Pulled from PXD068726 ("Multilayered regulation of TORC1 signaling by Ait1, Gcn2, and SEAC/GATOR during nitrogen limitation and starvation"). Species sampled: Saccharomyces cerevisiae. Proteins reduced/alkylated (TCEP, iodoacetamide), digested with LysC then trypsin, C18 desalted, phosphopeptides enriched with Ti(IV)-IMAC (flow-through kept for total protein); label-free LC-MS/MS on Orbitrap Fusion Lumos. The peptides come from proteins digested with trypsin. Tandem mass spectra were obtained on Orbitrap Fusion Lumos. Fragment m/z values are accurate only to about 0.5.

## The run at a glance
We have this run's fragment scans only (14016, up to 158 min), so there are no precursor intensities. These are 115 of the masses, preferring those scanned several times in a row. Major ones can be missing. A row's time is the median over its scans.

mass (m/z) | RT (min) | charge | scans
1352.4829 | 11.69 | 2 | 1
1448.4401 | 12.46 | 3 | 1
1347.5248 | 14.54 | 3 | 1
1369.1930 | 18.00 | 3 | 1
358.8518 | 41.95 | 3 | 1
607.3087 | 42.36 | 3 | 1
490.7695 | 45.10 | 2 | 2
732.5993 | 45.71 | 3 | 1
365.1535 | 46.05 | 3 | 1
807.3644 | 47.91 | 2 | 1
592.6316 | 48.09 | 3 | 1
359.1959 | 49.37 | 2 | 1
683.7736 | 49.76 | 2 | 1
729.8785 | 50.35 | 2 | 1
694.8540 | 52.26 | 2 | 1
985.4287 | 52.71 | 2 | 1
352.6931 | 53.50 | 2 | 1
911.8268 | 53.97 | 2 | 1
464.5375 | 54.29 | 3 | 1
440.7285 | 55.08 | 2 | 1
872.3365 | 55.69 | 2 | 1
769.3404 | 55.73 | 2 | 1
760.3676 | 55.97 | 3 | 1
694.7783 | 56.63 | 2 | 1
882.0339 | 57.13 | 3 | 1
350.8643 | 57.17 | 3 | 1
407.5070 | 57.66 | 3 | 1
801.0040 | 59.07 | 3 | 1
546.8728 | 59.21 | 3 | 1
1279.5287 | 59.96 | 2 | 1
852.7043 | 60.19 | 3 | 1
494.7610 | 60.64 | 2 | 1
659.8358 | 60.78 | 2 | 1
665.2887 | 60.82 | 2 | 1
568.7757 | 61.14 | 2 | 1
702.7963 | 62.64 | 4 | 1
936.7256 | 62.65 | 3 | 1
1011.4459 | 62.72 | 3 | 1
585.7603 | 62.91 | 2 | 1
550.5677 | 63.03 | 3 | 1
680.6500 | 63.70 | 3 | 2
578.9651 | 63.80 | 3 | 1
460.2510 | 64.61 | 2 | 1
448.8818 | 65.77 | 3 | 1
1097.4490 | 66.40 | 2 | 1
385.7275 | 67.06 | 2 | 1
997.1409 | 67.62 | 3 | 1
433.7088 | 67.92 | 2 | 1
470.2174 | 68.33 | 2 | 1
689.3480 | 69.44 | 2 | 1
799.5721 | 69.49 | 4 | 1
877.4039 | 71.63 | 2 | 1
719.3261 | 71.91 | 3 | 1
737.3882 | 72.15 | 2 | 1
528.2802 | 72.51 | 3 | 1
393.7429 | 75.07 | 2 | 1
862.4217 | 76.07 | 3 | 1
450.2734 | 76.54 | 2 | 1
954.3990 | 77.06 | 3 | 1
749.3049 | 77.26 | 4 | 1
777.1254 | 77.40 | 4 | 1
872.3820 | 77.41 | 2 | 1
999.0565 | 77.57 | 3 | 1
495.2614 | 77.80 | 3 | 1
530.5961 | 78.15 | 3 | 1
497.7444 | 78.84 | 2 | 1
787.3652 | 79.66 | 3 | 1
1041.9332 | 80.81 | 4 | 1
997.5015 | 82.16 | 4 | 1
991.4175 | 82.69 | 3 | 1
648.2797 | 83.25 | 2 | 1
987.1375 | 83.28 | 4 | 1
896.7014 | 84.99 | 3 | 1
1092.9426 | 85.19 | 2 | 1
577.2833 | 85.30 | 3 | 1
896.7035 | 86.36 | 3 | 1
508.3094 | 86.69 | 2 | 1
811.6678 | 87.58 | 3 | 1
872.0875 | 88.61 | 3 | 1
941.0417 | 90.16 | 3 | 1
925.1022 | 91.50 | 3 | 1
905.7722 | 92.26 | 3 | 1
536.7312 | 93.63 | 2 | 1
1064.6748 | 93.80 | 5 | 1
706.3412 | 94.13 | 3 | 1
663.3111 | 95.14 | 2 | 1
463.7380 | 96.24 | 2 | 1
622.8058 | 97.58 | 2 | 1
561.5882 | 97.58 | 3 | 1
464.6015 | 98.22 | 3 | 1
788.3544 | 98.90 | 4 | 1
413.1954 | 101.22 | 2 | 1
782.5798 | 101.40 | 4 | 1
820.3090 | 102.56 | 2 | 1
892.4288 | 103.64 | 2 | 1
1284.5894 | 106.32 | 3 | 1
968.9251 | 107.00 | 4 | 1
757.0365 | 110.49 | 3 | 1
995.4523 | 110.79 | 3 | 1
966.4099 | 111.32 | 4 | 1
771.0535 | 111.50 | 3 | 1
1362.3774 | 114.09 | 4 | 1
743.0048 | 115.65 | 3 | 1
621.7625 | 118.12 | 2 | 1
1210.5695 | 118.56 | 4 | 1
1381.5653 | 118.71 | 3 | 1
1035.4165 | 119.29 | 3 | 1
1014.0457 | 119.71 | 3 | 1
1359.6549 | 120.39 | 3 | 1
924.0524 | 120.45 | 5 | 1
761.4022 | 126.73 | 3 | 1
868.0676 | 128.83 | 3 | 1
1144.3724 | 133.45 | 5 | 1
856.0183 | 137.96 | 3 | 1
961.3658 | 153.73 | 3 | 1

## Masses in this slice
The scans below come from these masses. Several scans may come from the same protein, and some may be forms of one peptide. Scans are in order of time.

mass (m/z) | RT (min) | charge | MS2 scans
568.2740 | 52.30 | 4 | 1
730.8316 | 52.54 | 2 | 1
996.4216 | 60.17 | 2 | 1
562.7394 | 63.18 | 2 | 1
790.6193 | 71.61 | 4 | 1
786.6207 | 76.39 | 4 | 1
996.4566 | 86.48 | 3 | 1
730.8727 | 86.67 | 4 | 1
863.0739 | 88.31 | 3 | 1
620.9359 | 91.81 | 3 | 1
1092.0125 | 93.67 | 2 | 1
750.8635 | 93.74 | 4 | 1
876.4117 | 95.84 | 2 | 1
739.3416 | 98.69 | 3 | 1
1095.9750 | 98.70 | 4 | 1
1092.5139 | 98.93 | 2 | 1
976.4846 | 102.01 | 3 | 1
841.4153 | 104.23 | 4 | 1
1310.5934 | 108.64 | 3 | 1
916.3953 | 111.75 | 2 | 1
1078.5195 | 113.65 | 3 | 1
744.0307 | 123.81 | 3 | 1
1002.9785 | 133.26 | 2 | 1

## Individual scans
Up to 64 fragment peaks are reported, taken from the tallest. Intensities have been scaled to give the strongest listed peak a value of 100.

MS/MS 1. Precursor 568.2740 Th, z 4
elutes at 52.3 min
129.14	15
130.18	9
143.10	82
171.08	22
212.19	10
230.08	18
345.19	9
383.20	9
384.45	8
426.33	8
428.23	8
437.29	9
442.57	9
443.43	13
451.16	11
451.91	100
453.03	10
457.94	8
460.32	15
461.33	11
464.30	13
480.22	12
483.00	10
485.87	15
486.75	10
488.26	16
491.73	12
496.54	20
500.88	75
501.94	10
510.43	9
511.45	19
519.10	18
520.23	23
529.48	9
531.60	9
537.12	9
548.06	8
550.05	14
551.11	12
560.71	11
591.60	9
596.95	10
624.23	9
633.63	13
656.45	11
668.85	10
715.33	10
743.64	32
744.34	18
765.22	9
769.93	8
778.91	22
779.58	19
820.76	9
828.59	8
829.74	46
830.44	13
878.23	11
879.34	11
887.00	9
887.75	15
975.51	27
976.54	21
Possible sequences:
1. AVDNDTAGS[Phospho]AGKKPLATESTEK	85%
2. another sequence or form	15%
Peaks accounted for:
  129.14 y1-H2O
  143.10 a2
  171.08 b2
  383.20 b4-NH3 or y7^2
  464.30 y4
  520.23 b11^2
  743.64 y15-H3PO4^2
  744.34 b8
  765.22 y7
  829.74 y17-H3PO4^2
  975.51 y9
  976.54 y9+i

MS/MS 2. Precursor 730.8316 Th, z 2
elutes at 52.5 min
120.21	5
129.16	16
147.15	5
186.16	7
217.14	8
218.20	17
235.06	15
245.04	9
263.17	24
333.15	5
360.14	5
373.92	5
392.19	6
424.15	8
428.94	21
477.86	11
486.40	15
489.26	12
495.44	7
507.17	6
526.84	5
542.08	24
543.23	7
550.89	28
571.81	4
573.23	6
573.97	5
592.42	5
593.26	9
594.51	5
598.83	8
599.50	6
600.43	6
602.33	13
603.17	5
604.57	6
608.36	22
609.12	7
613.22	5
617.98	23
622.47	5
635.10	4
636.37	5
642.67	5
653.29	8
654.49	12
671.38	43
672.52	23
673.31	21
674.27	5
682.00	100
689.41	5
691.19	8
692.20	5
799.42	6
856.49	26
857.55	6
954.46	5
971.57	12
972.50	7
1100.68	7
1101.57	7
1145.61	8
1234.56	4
Possible sequences:
1. FDEDGKS[Phospho]IRDAK	99%
Peaks accounted for:
  129.16 y1-H2O
  147.15 y1
  218.20 y2
  235.06 a2
  245.04 b2-H2O
  263.17 b2
  333.15 y3
  392.19 b3
  428.94 y8-H3PO4^2
  477.86 y8^2 or b8-H2O^2
  486.40 y9-H3PO4^2
  489.26 y4 or b4-H2O
  507.17 b4
  550.89 y10-H3PO4^2
  573.23 b10-H3PO4^2
  602.33 y5
  603.17 y5+i
  608.36 y11-H3PO4^2
  671.38 y6-H3PO4
  672.52 y6-H3PO4+i
  682.00 p-H3PO4^2
  799.42 y7-H3PO4
  856.49 y8-H3PO4
  857.55 y8-H3PO4+i
  971.57 y9-H3PO4
  1100.68 y10-H3PO4
  1145.61 b10-H3PO4

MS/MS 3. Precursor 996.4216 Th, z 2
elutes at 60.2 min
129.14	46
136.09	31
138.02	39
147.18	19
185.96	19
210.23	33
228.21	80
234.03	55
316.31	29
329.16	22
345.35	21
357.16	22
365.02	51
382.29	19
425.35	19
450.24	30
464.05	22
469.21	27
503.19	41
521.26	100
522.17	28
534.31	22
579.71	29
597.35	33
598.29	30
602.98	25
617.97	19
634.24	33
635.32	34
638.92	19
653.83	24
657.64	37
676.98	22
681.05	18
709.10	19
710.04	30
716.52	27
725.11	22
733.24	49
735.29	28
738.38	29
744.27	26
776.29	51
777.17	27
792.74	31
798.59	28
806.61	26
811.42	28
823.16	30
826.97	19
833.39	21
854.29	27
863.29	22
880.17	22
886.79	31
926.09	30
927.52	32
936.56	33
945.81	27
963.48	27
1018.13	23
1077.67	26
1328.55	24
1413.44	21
Possible sequences:
1. SSAES[Phospho]SNATNNNTLGTESK	45%
2. SSAESS[Phospho]NATNNNTLGTESK	35%
3. SSAESSNAT[Phospho]NNNTLGTESK	10%
Fragments explained for the first candidate:
  129.14 y1-H2O
  147.18 y1
  234.03 y2
  357.16 b4-H2O
  464.05 y4
  521.26 y5
  522.17 y5+i
  634.24 y6
  725.11 b7-H2O
  735.29 y7
  963.48 y9
  1077.67 y10

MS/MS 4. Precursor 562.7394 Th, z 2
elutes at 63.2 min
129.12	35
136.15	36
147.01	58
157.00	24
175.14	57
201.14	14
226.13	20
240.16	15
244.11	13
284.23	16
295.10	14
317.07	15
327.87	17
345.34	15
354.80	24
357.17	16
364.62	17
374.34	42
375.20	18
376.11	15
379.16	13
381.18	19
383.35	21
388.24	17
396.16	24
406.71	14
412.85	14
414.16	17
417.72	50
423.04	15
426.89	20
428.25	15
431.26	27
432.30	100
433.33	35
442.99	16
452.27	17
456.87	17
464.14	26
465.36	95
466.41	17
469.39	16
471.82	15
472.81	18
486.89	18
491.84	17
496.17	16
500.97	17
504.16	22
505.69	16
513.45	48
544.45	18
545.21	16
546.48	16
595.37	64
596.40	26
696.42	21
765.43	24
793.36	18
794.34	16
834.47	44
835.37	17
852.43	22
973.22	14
Possible sequences:
1. SSSS[Phospho]TYGSIR	50%
2. SS[Phospho]SSTYGSIR	20%
3. SSS[Phospho]STYGSIR	15%
4. S[Phospho]SSSTYGSIR	10%
Fragments explained for the first candidate:
  136.15 Y immonium
  147.01 a2
  175.14 y1 or b2
  244.11 b3-H2O
  432.30 y4
  433.33 y4+i
  513.45 p-H3PO4^2
  595.37 y5
  596.40 y5+i
  696.42 y6
  765.43 y7-H3PO4
  852.43 b9-H3PO4 or y8-H3PO4

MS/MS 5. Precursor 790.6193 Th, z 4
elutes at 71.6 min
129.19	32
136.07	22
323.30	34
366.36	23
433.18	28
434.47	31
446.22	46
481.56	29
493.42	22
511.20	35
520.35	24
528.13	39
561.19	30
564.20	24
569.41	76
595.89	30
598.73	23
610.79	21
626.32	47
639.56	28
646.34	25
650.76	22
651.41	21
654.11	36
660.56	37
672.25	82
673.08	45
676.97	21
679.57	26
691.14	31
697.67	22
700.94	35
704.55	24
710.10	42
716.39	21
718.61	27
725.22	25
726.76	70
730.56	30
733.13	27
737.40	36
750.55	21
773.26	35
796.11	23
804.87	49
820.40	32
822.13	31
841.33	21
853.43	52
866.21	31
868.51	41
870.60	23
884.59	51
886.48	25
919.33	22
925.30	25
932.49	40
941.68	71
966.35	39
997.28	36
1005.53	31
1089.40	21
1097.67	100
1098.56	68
Possible sequences:
1. RS[Phospho]PSTPIM[Oxidation]PSQNSNNSSSTSAIRPNNYR	45%
2. RSPST[Phospho]PIM[Oxidation]PSQNSNNSSSTSAIRPNNYR	30%
3. RSPS[Phospho]TPIM[Oxidation]PSQNSNNSSSTSAIRPNNYR	10%
Fragments explained for the first candidate:
  129.19 a1
  136.07 Y immonium
  511.20 b5-H3PO4
  561.19 y15^3
  646.34 y5-NH3
  841.33 y15^2
  868.51 b8-H3PO4
  884.59 y16^2
  932.49 y7
  941.68 y17^2 or b17^2
  966.35 b8
  1005.53 y18^2
  1097.67 y20^2

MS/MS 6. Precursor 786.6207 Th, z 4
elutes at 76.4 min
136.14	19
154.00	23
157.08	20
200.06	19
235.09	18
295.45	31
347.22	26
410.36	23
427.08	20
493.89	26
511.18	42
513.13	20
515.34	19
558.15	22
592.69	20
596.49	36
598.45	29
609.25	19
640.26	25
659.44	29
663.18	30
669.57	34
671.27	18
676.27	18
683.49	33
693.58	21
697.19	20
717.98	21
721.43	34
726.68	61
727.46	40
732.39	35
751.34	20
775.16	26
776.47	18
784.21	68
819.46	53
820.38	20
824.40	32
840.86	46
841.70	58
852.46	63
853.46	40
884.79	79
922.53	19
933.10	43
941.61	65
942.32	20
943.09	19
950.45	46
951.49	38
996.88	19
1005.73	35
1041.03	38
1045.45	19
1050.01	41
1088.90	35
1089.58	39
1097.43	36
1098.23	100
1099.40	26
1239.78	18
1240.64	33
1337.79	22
Possible sequences:
1. RS[Phospho]PSTPIMPSQNSNNSSSTSAIRPNNYR	55%
2. RSPST[Phospho]PIMPSQNSNNSSSTSAIRPNNYR	30%
3. RSPS[Phospho]TPIMPSQNSNNSSSTSAIRPNNYR	10%
Fragments explained for the first candidate:
  136.14 Y immonium
  157.08 y1-H2O
  427.08 b8-H3PO4^2
  511.18 b5-H3PO4
  596.49 y10^2
  609.25 b5
  640.26 b12-H3PO4^2 or y11^2
  663.18 y5
  683.49 b13-H3PO4^2 or y12^2
  721.43 b7-H3PO4
  732.39 b13^2 or y20^3
  784.21 y14^2
  819.46 y6
  820.38 y6+i
  840.86 y15^2 or b16-H3PO4^2
  852.46 b8-H3PO4
  853.46 b8-H3PO4+i
  884.79 y16^2 or b17-H3PO4^2
  922.53 a8
  941.61 y17^2
  950.45 b8
  1005.73 y18^2
  1240.64 b24-H3PO4^2
  1337.79 b25-H2O^2

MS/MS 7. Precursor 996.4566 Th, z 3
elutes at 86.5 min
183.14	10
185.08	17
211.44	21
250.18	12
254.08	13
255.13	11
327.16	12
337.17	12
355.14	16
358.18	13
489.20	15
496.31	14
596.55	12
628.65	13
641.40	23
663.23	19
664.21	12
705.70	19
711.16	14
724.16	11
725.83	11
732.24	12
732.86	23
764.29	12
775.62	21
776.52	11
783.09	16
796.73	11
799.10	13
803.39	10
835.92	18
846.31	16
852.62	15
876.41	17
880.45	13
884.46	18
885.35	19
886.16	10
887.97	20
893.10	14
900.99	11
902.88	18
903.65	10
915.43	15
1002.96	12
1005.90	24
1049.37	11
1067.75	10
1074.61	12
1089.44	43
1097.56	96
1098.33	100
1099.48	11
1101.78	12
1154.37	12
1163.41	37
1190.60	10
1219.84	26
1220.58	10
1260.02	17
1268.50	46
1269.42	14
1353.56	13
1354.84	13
Possible sequences:
1. SPST[Phospho]PIMPSQNSNNSSSTSAIRPNNYR	65%
2. SPS[Phospho]TPIMPSQNSNNSSSTSAIRPNNYR	15%
3. S[Phospho]PSTPIMPSQNSNNSSSTSAIRPNNYR	5%
Fragments explained for the first candidate:
  185.08 b2
  254.08 b3-H2O
  355.14 b4-H3PO4
  596.55 y10^2
  663.23 y5 or b6
  711.16 b13^2
  732.24 y20^3
  880.45 b9-H3PO4
  884.46 y16^2
  915.43 y7-NH3
  1005.90 y18^2
  1049.37 y19^2
  1089.44 b10-NH3
  1097.56 y20^2
  1163.41 y21^2 or b22^2
  1219.84 y22^2 or b24-H3PO4^2
  1220.58 b11
  1268.50 b24^2 or y23^2

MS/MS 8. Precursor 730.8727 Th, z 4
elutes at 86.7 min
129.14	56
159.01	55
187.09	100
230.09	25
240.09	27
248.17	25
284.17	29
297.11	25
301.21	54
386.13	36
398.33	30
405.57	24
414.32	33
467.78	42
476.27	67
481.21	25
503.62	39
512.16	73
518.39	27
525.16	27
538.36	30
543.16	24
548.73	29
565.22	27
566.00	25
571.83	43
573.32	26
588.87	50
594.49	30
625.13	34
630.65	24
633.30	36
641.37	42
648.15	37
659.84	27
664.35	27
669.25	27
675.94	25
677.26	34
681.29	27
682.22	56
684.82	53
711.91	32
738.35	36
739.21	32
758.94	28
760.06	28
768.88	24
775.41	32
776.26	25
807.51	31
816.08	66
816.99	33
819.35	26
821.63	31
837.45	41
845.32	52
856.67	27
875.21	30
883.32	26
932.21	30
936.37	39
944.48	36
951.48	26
Possible sequences:
1. DANIKPVVNAAVNDNQSKVS[Phospho]VATEQTK	65%
2. DANIKPVVNAAVNDNQSKVSVAT[Phospho]EQTK	15%
3. DANIKPVVNAAVNDNQS[Phospho]KVSVATEQTK	10%
4. DANIKPVVNAAVNDNQSKVSVATEQT[Phospho]K	5%
Fragments explained for the first candidate:
  159.01 a2
  187.09 b2
  230.09 y2-H2O
  248.17 y2
  301.21 b3
  414.32 b4
  476.27 b9^2
  525.16 b5-NH3
  677.26 y6
  738.35 b7
  758.94 y14-H3PO4^2
  768.88 b15^2
  819.35 b8-H2O
  837.45 b8
  944.48 y9-H3PO4
  951.48 b9

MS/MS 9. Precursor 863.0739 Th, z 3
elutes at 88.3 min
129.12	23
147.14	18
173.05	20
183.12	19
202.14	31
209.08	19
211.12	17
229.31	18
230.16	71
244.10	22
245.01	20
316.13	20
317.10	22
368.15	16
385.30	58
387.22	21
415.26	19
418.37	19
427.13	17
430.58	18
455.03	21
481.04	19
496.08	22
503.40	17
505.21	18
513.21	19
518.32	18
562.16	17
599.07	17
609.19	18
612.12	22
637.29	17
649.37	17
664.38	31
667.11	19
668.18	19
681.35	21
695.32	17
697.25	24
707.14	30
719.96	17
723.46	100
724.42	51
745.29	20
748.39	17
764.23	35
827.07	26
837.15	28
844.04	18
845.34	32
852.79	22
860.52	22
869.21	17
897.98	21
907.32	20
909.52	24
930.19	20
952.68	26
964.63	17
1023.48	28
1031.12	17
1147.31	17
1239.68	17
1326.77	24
Possible sequences:
1. NDSSS[Phospho]ISNNVYSSEYHPIKPLR	40%
2. NDSS[Phospho]SISNNVYSSEYHPIKPLR	35%
3. NDSSSIS[Phospho]NNVYSSEYHPIKPLR	15%
4. NDS[Phospho]SSISNNVYSSEYHPIKPLR	5%
Fragments explained for the first candidate:
  202.14 a2
  230.16 b2
  317.10 b3
  368.15 y3-NH3
  385.30 y3
  513.21 y4
  667.11 b6-NH3 or y17-H2O^3
  723.46 y6
  724.42 y6+i
  745.29 y12^2
  860.52 y7
  952.68 y16^2
  1023.48 y8
  1239.68 y10
  1326.77 y11

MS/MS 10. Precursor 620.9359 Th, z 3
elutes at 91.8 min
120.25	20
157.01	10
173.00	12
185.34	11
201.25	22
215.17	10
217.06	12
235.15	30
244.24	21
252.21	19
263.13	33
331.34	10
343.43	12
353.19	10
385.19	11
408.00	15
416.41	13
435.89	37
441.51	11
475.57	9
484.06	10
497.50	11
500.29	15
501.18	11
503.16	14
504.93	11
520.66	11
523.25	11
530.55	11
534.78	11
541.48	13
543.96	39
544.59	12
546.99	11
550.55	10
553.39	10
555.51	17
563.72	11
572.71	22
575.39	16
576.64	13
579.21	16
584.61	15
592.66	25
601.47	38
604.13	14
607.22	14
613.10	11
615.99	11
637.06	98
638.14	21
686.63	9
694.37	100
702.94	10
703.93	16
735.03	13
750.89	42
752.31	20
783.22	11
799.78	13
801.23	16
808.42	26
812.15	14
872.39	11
Possible sequences: no confident match

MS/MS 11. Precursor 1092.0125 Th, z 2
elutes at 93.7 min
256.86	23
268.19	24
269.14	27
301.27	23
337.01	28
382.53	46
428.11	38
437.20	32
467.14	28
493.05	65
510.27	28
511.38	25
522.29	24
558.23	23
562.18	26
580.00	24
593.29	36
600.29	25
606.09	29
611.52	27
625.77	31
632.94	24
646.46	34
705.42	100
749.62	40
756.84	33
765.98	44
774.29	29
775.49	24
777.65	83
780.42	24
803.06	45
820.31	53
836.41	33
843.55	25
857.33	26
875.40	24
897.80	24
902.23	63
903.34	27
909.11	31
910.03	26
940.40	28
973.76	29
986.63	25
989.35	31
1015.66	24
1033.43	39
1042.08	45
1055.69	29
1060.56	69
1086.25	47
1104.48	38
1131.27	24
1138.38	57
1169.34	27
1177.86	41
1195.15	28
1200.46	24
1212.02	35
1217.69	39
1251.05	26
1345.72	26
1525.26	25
Possible sequences:
1. AASEPNGLQLASATS[Phospho]PTSSSAR	80%
2. AASEPNGLQLASAT[Phospho]SPTSSSAR	5%
3. another sequence or form	15%
Fragments explained for the first candidate:
  705.42 y7
  774.29 y8-H3PO4
  875.40 y9-H3PO4
  1033.43 y11-H3PO4
  1104.48 y12-H3PO4
  1131.27 y11
  1217.69 y13-H3PO4
  1345.72 y14-H3PO4

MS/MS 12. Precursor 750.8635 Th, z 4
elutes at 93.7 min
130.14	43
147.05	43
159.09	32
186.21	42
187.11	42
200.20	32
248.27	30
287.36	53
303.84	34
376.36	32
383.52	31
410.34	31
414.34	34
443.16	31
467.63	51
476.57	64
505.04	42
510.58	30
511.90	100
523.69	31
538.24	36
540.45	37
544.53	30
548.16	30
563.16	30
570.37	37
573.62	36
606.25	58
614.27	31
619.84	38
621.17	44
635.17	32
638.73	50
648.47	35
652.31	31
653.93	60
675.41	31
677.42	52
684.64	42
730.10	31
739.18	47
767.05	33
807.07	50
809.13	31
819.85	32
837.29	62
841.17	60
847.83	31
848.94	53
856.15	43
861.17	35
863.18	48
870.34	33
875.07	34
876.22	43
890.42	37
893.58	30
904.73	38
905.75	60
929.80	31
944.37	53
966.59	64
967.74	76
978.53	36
Possible sequences:
1. DANIKPVVNAAVNDNQS[Phospho]KVS[Phospho]VATEQTK	99%
Peaks accounted for:
  147.05 y1
  159.09 a2
  248.27 y2
  376.36 y3
  505.04 y4
  511.90 b10^2
  606.25 y5
  653.93 b13^2 or b18^3
  677.42 y6
  837.29 b8
  847.83 y14^2
  904.73 y15^2

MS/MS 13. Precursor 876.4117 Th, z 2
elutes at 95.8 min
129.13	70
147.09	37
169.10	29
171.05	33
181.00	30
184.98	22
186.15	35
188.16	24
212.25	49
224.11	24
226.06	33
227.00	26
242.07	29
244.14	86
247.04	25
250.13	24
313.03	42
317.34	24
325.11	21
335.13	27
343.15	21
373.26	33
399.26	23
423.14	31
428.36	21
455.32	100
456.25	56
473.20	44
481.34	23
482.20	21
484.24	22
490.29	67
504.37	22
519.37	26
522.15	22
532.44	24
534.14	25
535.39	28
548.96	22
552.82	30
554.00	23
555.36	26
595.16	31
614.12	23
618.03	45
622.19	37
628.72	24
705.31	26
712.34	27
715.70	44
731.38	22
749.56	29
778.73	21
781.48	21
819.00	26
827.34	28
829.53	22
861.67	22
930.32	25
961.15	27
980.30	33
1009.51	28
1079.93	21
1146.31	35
Possible sequences:
1. AGS[Phospho]FGAPSSPTSGIPNPK	55%
2. AGSFGAPSS[Phospho]PTSGIPNPK	20%
3. AGSFGAPS[Phospho]SPTSGIPNPK	10%
4. another sequence or form	15%
Fragments explained for the first candidate:
  129.13 b2
  147.09 y1
  226.06 y2-H2O
  244.14 y2
  455.32 y4
  473.20 b6-H3PO4
  712.34 y7
  827.34 p-H3PO4^2

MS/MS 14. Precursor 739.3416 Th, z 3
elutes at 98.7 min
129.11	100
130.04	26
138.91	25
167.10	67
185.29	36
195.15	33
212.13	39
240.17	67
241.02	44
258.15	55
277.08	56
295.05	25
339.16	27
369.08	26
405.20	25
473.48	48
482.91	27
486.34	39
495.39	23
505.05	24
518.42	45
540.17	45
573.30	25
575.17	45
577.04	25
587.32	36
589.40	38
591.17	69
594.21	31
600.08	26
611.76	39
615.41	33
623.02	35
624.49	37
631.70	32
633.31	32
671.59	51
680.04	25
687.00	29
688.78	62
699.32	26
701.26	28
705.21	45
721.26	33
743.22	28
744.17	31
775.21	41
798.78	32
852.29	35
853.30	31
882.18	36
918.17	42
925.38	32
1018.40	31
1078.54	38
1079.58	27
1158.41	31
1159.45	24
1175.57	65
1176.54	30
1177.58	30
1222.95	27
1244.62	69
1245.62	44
Possible sequences:
1. QEVFEKIPS[Phospho]PEFNSNNEK	99%
Peaks accounted for:
  129.11 y1-H2O
  138.91 y2^2
  258.15 b2
  339.16 b3-H2O
  540.17 y9^2
  573.30 y5-H2O
  591.17 y5
  623.02 y11-H3PO4^2 or y10^2
  633.31 b5
  705.21 y6
  743.22 b6-H2O or y13-H3PO4^2
  852.29 y7
  1078.54 y9
  1079.58 y9+i

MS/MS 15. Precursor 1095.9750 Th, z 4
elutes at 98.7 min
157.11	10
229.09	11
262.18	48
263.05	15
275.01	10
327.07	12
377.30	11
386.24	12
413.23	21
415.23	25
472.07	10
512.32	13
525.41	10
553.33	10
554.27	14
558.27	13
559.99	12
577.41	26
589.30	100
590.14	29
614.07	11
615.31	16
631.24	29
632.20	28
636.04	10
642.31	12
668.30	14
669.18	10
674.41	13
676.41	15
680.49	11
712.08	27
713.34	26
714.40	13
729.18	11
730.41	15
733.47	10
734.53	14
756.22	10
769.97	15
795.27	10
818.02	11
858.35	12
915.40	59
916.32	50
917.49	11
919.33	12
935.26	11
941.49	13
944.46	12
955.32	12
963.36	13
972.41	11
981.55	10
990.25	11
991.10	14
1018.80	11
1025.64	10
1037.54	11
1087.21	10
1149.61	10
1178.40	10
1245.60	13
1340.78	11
Possible sequences:
1. SNNNFAVPNC[Carbamidomethyl]STNSNSSQQQLTTPSDDLNSNEPNDPDDSR	60%
2. another sequence or form	40%
Peaks accounted for:
  157.11 y1-H2O
  262.18 y2
  377.30 y3
  577.41 b5
  589.30 y5
  590.14 y5+i
  631.24 b6-NH3
  680.49 y12^2
  915.40 y8
  941.49 b9-NH3
  1245.60 y11

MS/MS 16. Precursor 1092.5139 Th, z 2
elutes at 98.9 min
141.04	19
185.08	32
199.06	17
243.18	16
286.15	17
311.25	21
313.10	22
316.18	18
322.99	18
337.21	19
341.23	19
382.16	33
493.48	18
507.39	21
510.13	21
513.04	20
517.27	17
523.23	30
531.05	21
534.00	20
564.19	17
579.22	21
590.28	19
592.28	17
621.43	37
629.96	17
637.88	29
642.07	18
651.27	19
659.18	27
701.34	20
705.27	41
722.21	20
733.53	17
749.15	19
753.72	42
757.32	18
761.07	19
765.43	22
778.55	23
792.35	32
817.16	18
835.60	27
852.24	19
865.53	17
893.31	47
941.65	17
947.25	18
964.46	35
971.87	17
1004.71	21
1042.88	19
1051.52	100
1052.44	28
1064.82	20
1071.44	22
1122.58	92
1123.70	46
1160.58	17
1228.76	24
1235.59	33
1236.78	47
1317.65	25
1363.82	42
Possible sequences:
1. AAS[Phospho]EPNGLQLASATSPTSSSAR via the M+1 peak	99%
Peaks accounted for:
  316.18 y3-NH3
  341.23 b4-H3PO4
  590.28 y6-H2O
  705.27 y7
  722.21 b8-H3PO4
  792.35 y8
  893.31 y9
  964.46 y10
  1051.52 y11
  1052.44 y11+i
  1122.58 y12
  1123.70 y12+i
  1235.59 y13
  1363.82 y14

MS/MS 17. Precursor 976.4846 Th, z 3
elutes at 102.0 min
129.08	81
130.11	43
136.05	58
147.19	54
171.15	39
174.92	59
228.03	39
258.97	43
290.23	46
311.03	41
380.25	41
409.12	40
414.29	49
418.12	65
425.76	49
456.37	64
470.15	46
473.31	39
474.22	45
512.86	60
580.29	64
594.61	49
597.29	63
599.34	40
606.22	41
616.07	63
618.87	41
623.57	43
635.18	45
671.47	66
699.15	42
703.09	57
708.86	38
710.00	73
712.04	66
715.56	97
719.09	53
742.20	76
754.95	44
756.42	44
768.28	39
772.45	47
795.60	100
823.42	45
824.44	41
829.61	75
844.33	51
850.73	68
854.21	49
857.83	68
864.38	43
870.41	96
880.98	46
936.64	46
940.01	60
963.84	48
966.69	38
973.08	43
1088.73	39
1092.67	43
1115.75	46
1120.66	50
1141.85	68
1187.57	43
Possible sequences:
1. SLAHSTIIYEPPSSSVSGATAGTIT[Phospho]PSSK via the M+1 peak	95%
Peaks accounted for:
  129.08 y1-H2O
  136.05 Y immonium
  147.19 y1
  409.12 b4
  418.12 y4
  597.29 b6
  599.34 y5
  712.04 y6
  742.20 b14^2
  772.45 y8-H3PO4
  823.42 b8
  857.83 y18^2
  870.41 y8

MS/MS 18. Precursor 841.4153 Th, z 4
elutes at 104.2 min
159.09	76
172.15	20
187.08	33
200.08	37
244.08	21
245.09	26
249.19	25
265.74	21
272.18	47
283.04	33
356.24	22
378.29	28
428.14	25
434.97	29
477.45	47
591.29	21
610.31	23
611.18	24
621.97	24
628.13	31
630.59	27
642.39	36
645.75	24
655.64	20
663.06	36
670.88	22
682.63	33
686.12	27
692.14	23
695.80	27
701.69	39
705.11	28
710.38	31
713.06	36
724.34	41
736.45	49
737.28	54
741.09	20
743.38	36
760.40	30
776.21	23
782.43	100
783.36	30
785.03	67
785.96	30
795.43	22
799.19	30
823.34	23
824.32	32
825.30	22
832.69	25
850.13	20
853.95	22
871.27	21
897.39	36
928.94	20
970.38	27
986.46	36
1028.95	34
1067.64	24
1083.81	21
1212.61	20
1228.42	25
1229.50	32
Possible sequences:
1. KT[Phospho]SGSSNINDKIPGQSVPPPNSFFPQEPSPK via the M+1 peak	25%
2. KTS[Phospho]GSSNINDKIPGQSVPPPNSFFPQEPSPK via the M+1 peak	25%
3. KTSGS[Phospho]SNINDKIPGQSVPPPNSFFPQEPSPK via the M+1 peak	25%
4. KTSGSS[Phospho]NINDKIPGQSVPPPNSFFPQEPSPK via the M+1 peak	15%
Fragments explained for the first candidate:
  244.08 y2
  265.74 b6-H3PO4^2
  356.24 b4-H3PO4
  428.14 y4 or b8^2
  610.31 b6-H2O
  611.18 b6-NH3
  628.13 b6
  695.80 b20^3
  736.45 y13^2
  760.40 y21^3
  782.43 y7
  783.36 y7+i
  785.03 y14^2
  795.43 b15-H2O^2
  799.19 b16-H3PO4^2
  897.39 b17^2
  970.38 y18^2 or y27^3
  986.46 b10-H3PO4
  1212.61 b11

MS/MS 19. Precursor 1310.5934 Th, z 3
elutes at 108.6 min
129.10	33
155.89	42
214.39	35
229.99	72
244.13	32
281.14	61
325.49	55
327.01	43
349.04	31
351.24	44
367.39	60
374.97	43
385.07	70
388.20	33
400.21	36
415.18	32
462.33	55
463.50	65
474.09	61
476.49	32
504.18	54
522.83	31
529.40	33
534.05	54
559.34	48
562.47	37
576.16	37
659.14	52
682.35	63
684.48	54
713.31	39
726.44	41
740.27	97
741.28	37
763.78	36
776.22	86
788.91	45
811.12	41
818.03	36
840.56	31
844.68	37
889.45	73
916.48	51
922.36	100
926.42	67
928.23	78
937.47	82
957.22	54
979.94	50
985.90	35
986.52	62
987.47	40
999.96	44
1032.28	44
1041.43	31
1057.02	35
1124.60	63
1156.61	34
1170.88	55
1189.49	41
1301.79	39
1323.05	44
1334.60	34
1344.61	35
Possible sequences:
1. SPSIHGTSLEDPDGDTEMTDGGAGSGLNEDPLSLNNNSK via the M+1 peak	90%
Peaks accounted for:
  129.10 y1-H2O
  244.13 a3
  385.07 b4
  462.33 y4
  576.16 y5
  776.22 y7
  889.45 y8
  922.36 y19^2
  979.94 y20^2
  985.90 b19^2
  986.52 y9
  987.47 y9+i
  1124.60 b11
  1344.61 y12

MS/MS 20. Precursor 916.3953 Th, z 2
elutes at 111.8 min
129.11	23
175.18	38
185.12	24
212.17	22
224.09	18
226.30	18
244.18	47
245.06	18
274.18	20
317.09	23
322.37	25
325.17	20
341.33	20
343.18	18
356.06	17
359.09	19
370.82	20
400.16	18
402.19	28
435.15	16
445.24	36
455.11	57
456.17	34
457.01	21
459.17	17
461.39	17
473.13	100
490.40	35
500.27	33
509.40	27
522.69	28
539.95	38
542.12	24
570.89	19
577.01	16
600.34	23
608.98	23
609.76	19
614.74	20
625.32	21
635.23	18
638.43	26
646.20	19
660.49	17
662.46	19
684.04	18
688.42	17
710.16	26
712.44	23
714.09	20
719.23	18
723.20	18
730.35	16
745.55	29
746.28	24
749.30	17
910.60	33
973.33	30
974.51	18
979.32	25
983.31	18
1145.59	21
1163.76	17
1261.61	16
Possible sequences:
1. AGS[Phospho]FGAPSS[Phospho]PTSGIPNPK	85%
2. AGS[Phospho]FGAPS[Phospho]SPTSGIPNPK	10%
Fragments explained for the first candidate:
  129.11 b2
  244.18 y2
  402.19 b5-H3PO4
  455.11 y4
  473.13 b6-H3PO4
  490.40 y10-H3PO4^2
  500.27 b5
  625.32 y6
  712.44 y7
  910.60 y9
  1163.76 y12-H3PO4
  1261.61 y12

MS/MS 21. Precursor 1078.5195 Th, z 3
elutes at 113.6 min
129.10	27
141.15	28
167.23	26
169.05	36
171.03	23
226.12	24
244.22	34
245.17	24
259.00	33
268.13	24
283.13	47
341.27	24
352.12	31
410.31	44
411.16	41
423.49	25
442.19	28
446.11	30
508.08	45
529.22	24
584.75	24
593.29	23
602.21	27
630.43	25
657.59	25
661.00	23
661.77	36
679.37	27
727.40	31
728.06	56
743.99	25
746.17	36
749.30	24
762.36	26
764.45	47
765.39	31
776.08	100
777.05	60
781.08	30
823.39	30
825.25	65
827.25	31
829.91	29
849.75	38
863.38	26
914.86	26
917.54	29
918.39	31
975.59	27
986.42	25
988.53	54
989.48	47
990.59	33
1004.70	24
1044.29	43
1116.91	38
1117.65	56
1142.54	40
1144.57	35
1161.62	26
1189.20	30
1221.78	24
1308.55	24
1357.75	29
Possible sequences:
1. TSGSSNINDKIPGQSVPPPNSFFPQEPS[Phospho]PK	90%
Peaks accounted for:
  129.10 y1-H2O
  167.23 b4^2
  171.03 b2-H2O
  226.12 y2-H2O
  244.22 y2
  410.31 y4-H3PO4
  411.16 y3
  630.43 y11-H3PO4^2 or b7-NH3
  728.06 y12^2
  743.99 b15^2
  764.45 y7-H3PO4
  765.39 y6
  863.38 y23^3
  918.39 y16^2
  986.42 b10-H2O
  1117.65 b11
  1357.75 y11

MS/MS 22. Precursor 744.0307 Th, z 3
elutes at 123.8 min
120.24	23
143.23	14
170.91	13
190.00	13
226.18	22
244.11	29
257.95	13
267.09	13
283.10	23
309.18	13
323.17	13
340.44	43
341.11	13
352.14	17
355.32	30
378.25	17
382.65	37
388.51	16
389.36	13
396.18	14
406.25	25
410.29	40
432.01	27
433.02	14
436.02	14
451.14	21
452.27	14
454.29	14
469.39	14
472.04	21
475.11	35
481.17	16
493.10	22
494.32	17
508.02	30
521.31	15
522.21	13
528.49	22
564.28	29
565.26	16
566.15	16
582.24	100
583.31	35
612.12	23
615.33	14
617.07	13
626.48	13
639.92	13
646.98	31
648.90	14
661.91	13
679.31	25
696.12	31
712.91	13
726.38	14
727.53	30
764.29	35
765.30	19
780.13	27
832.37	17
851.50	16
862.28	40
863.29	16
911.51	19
Possible sequences:
1. IPGQSVPPPNSFFPQEPS[Phospho]PK	90%
Peaks accounted for:
  244.11 y2
  382.65 y7-H3PO4^2
  396.18 b4
  508.02 y4
  564.28 b6-H2O
  582.24 b6
  583.31 b6+i
  679.31 b7 or y11^2
  764.29 y7-H3PO4
  862.28 y7
  863.29 y7+i

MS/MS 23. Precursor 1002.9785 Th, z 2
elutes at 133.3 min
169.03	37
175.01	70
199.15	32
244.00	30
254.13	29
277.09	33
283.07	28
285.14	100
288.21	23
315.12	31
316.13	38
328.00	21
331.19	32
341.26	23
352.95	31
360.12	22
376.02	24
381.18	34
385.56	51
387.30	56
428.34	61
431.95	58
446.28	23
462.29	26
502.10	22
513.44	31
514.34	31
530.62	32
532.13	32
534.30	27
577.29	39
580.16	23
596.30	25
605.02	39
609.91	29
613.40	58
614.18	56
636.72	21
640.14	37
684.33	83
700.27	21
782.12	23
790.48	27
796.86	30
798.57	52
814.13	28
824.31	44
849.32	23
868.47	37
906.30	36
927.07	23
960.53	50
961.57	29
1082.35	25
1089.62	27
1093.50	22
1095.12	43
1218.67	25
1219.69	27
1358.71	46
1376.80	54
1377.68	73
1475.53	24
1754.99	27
Possible sequences:
1. TNS[Phospho]FVGTEEYIAPEVIR	55%
2. TNS[Phospho]FVGTEEYLAPEVIR	30%
3. T[Phospho]NSFVGTEEYIAPEVIR	5%
Fragments explained for the first candidate:
  175.01 y1
  199.15 b2-NH3
  285.14 b3-H3PO4
  288.21 y2
  387.30 y3
  502.10 a4
  596.30 y5-NH3
  609.91 y10^2
  613.40 y5
  684.33 y6
  960.53 y8
  961.57 y8+i
  1089.62 y9
  1218.67 y10
  1376.80 y12
  1475.53 y13

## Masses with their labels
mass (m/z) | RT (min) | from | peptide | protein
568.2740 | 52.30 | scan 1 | AVDNDTAGS[Phospho]AGKKPLATESTEK | IST2
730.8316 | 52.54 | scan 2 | FDEDGKS[Phospho]IRDAK | IST2
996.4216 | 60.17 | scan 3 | SSAES[Phospho]SNATNNNTLGTESK (site uncertain) | IST2
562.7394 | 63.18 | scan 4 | SSSS[Phospho]TYGSIR (site uncertain) | YDL180W
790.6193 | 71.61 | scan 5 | RS[Phospho]PSTPIM[Oxidation]PSQNSNNSSSTSAIRPNNYR (site uncertain) | FPK1
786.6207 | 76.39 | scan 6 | RS[Phospho]PSTPIMPSQNSNNSSSTSAIRPNNYR (site uncertain) | FPK1
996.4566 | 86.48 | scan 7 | SPST[Phospho]PIMPSQNSNNSSSTSAIRPNNYR (site uncertain) | FPK1
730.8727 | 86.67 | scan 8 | DANIKPVVNAAVNDNQSKVS[Phospho]VATEQTK (site uncertain) | IST2
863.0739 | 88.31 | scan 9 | NDSSS[Phospho]ISNNVYSSEYHPIKPLR (site uncertain) | YDL180W
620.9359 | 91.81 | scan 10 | unassigned | -
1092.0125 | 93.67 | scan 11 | AASEPNGLQLASATS[Phospho]PTSSSAR (site uncertain) | FPK1
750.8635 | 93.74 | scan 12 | DANIKPVVNAAVNDNQS[Phospho]KVS[Phospho]VATEQTK | IST2
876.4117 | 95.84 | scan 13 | AGS[Phospho]FGAPSSPTSGIPNPK (site uncertain) | PPQ1
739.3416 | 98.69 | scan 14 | QEVFEKIPS[Phospho]PEFNSNNEK | IST2
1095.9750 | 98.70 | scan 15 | SNNNFAVPNC[Carbamidomethyl]STNSNSSQQQLTTPSDDLNSNEPNDPDDSR (uncertain) | PPQ1, if the peptide is right
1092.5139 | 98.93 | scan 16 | AAS[Phospho]EPNGLQLASATSPTSSSAR via the M+1 peak | FPK1
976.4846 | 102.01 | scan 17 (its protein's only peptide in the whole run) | SLAHSTIIYEPPSSSVSGATAGTIT[Phospho]PSSK via the M+1 peak | YPL247C (rests on one peptide)
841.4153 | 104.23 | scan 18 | KT[Phospho]SGSSNINDKIPGQSVPPPNSFFPQEPSPK via the M+1 peak (site uncertain) | FPK1
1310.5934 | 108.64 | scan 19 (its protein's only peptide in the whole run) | SPSIHGTSLEDPDGDTEMTDGGAGSGLNEDPLSLNNNSK via the M+1 peak | YPL247C (rests on one peptide)
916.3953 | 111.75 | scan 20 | AGS[Phospho]FGAPSS[Phospho]PTSGIPNPK (site uncertain) | PPQ1
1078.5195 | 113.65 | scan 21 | TSGSSNINDKIPGQSVPPPNSFFPQEPS[Phospho]PK | FPK1
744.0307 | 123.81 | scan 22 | IPGQSVPPPNSFFPQEPS[Phospho]PK | FPK1
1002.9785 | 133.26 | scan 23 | TNS[Phospho]FVGTEEYIAPEVIR (site uncertain) | FPK1 (or a close relative)

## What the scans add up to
- Scans 1, 2, 3, 8, 12 and 14: 5 peptides of Increased sodium tolerance protein 2 (IST2, P38250). These scans cover residues 613-630, 696-717, 751-781 and 828-854 of its 946 residues.
- Scans 4 and 9: 2 peptides of Uncharacterized membrane protein YDL180W (YDL180W, Q12301). These scans cover residues 221-252 of its 547 residues.
- Scans 5, 6, 7, 11, 16, 18, 21, 22 and 23: 7 peptides of Flippase kinase 1 (FPK1, P53739). These scans cover residues 197-224, 412-464 and 674-690 of its 893 residues. 1 of the peptides could also come from a close relative.
- Scans 17 and 19: 2 peptides of WD repeat-containing protein YPL247C (YPL247C, Q12523). These scans cover residues 319-347 and 438-476 of its 523 residues.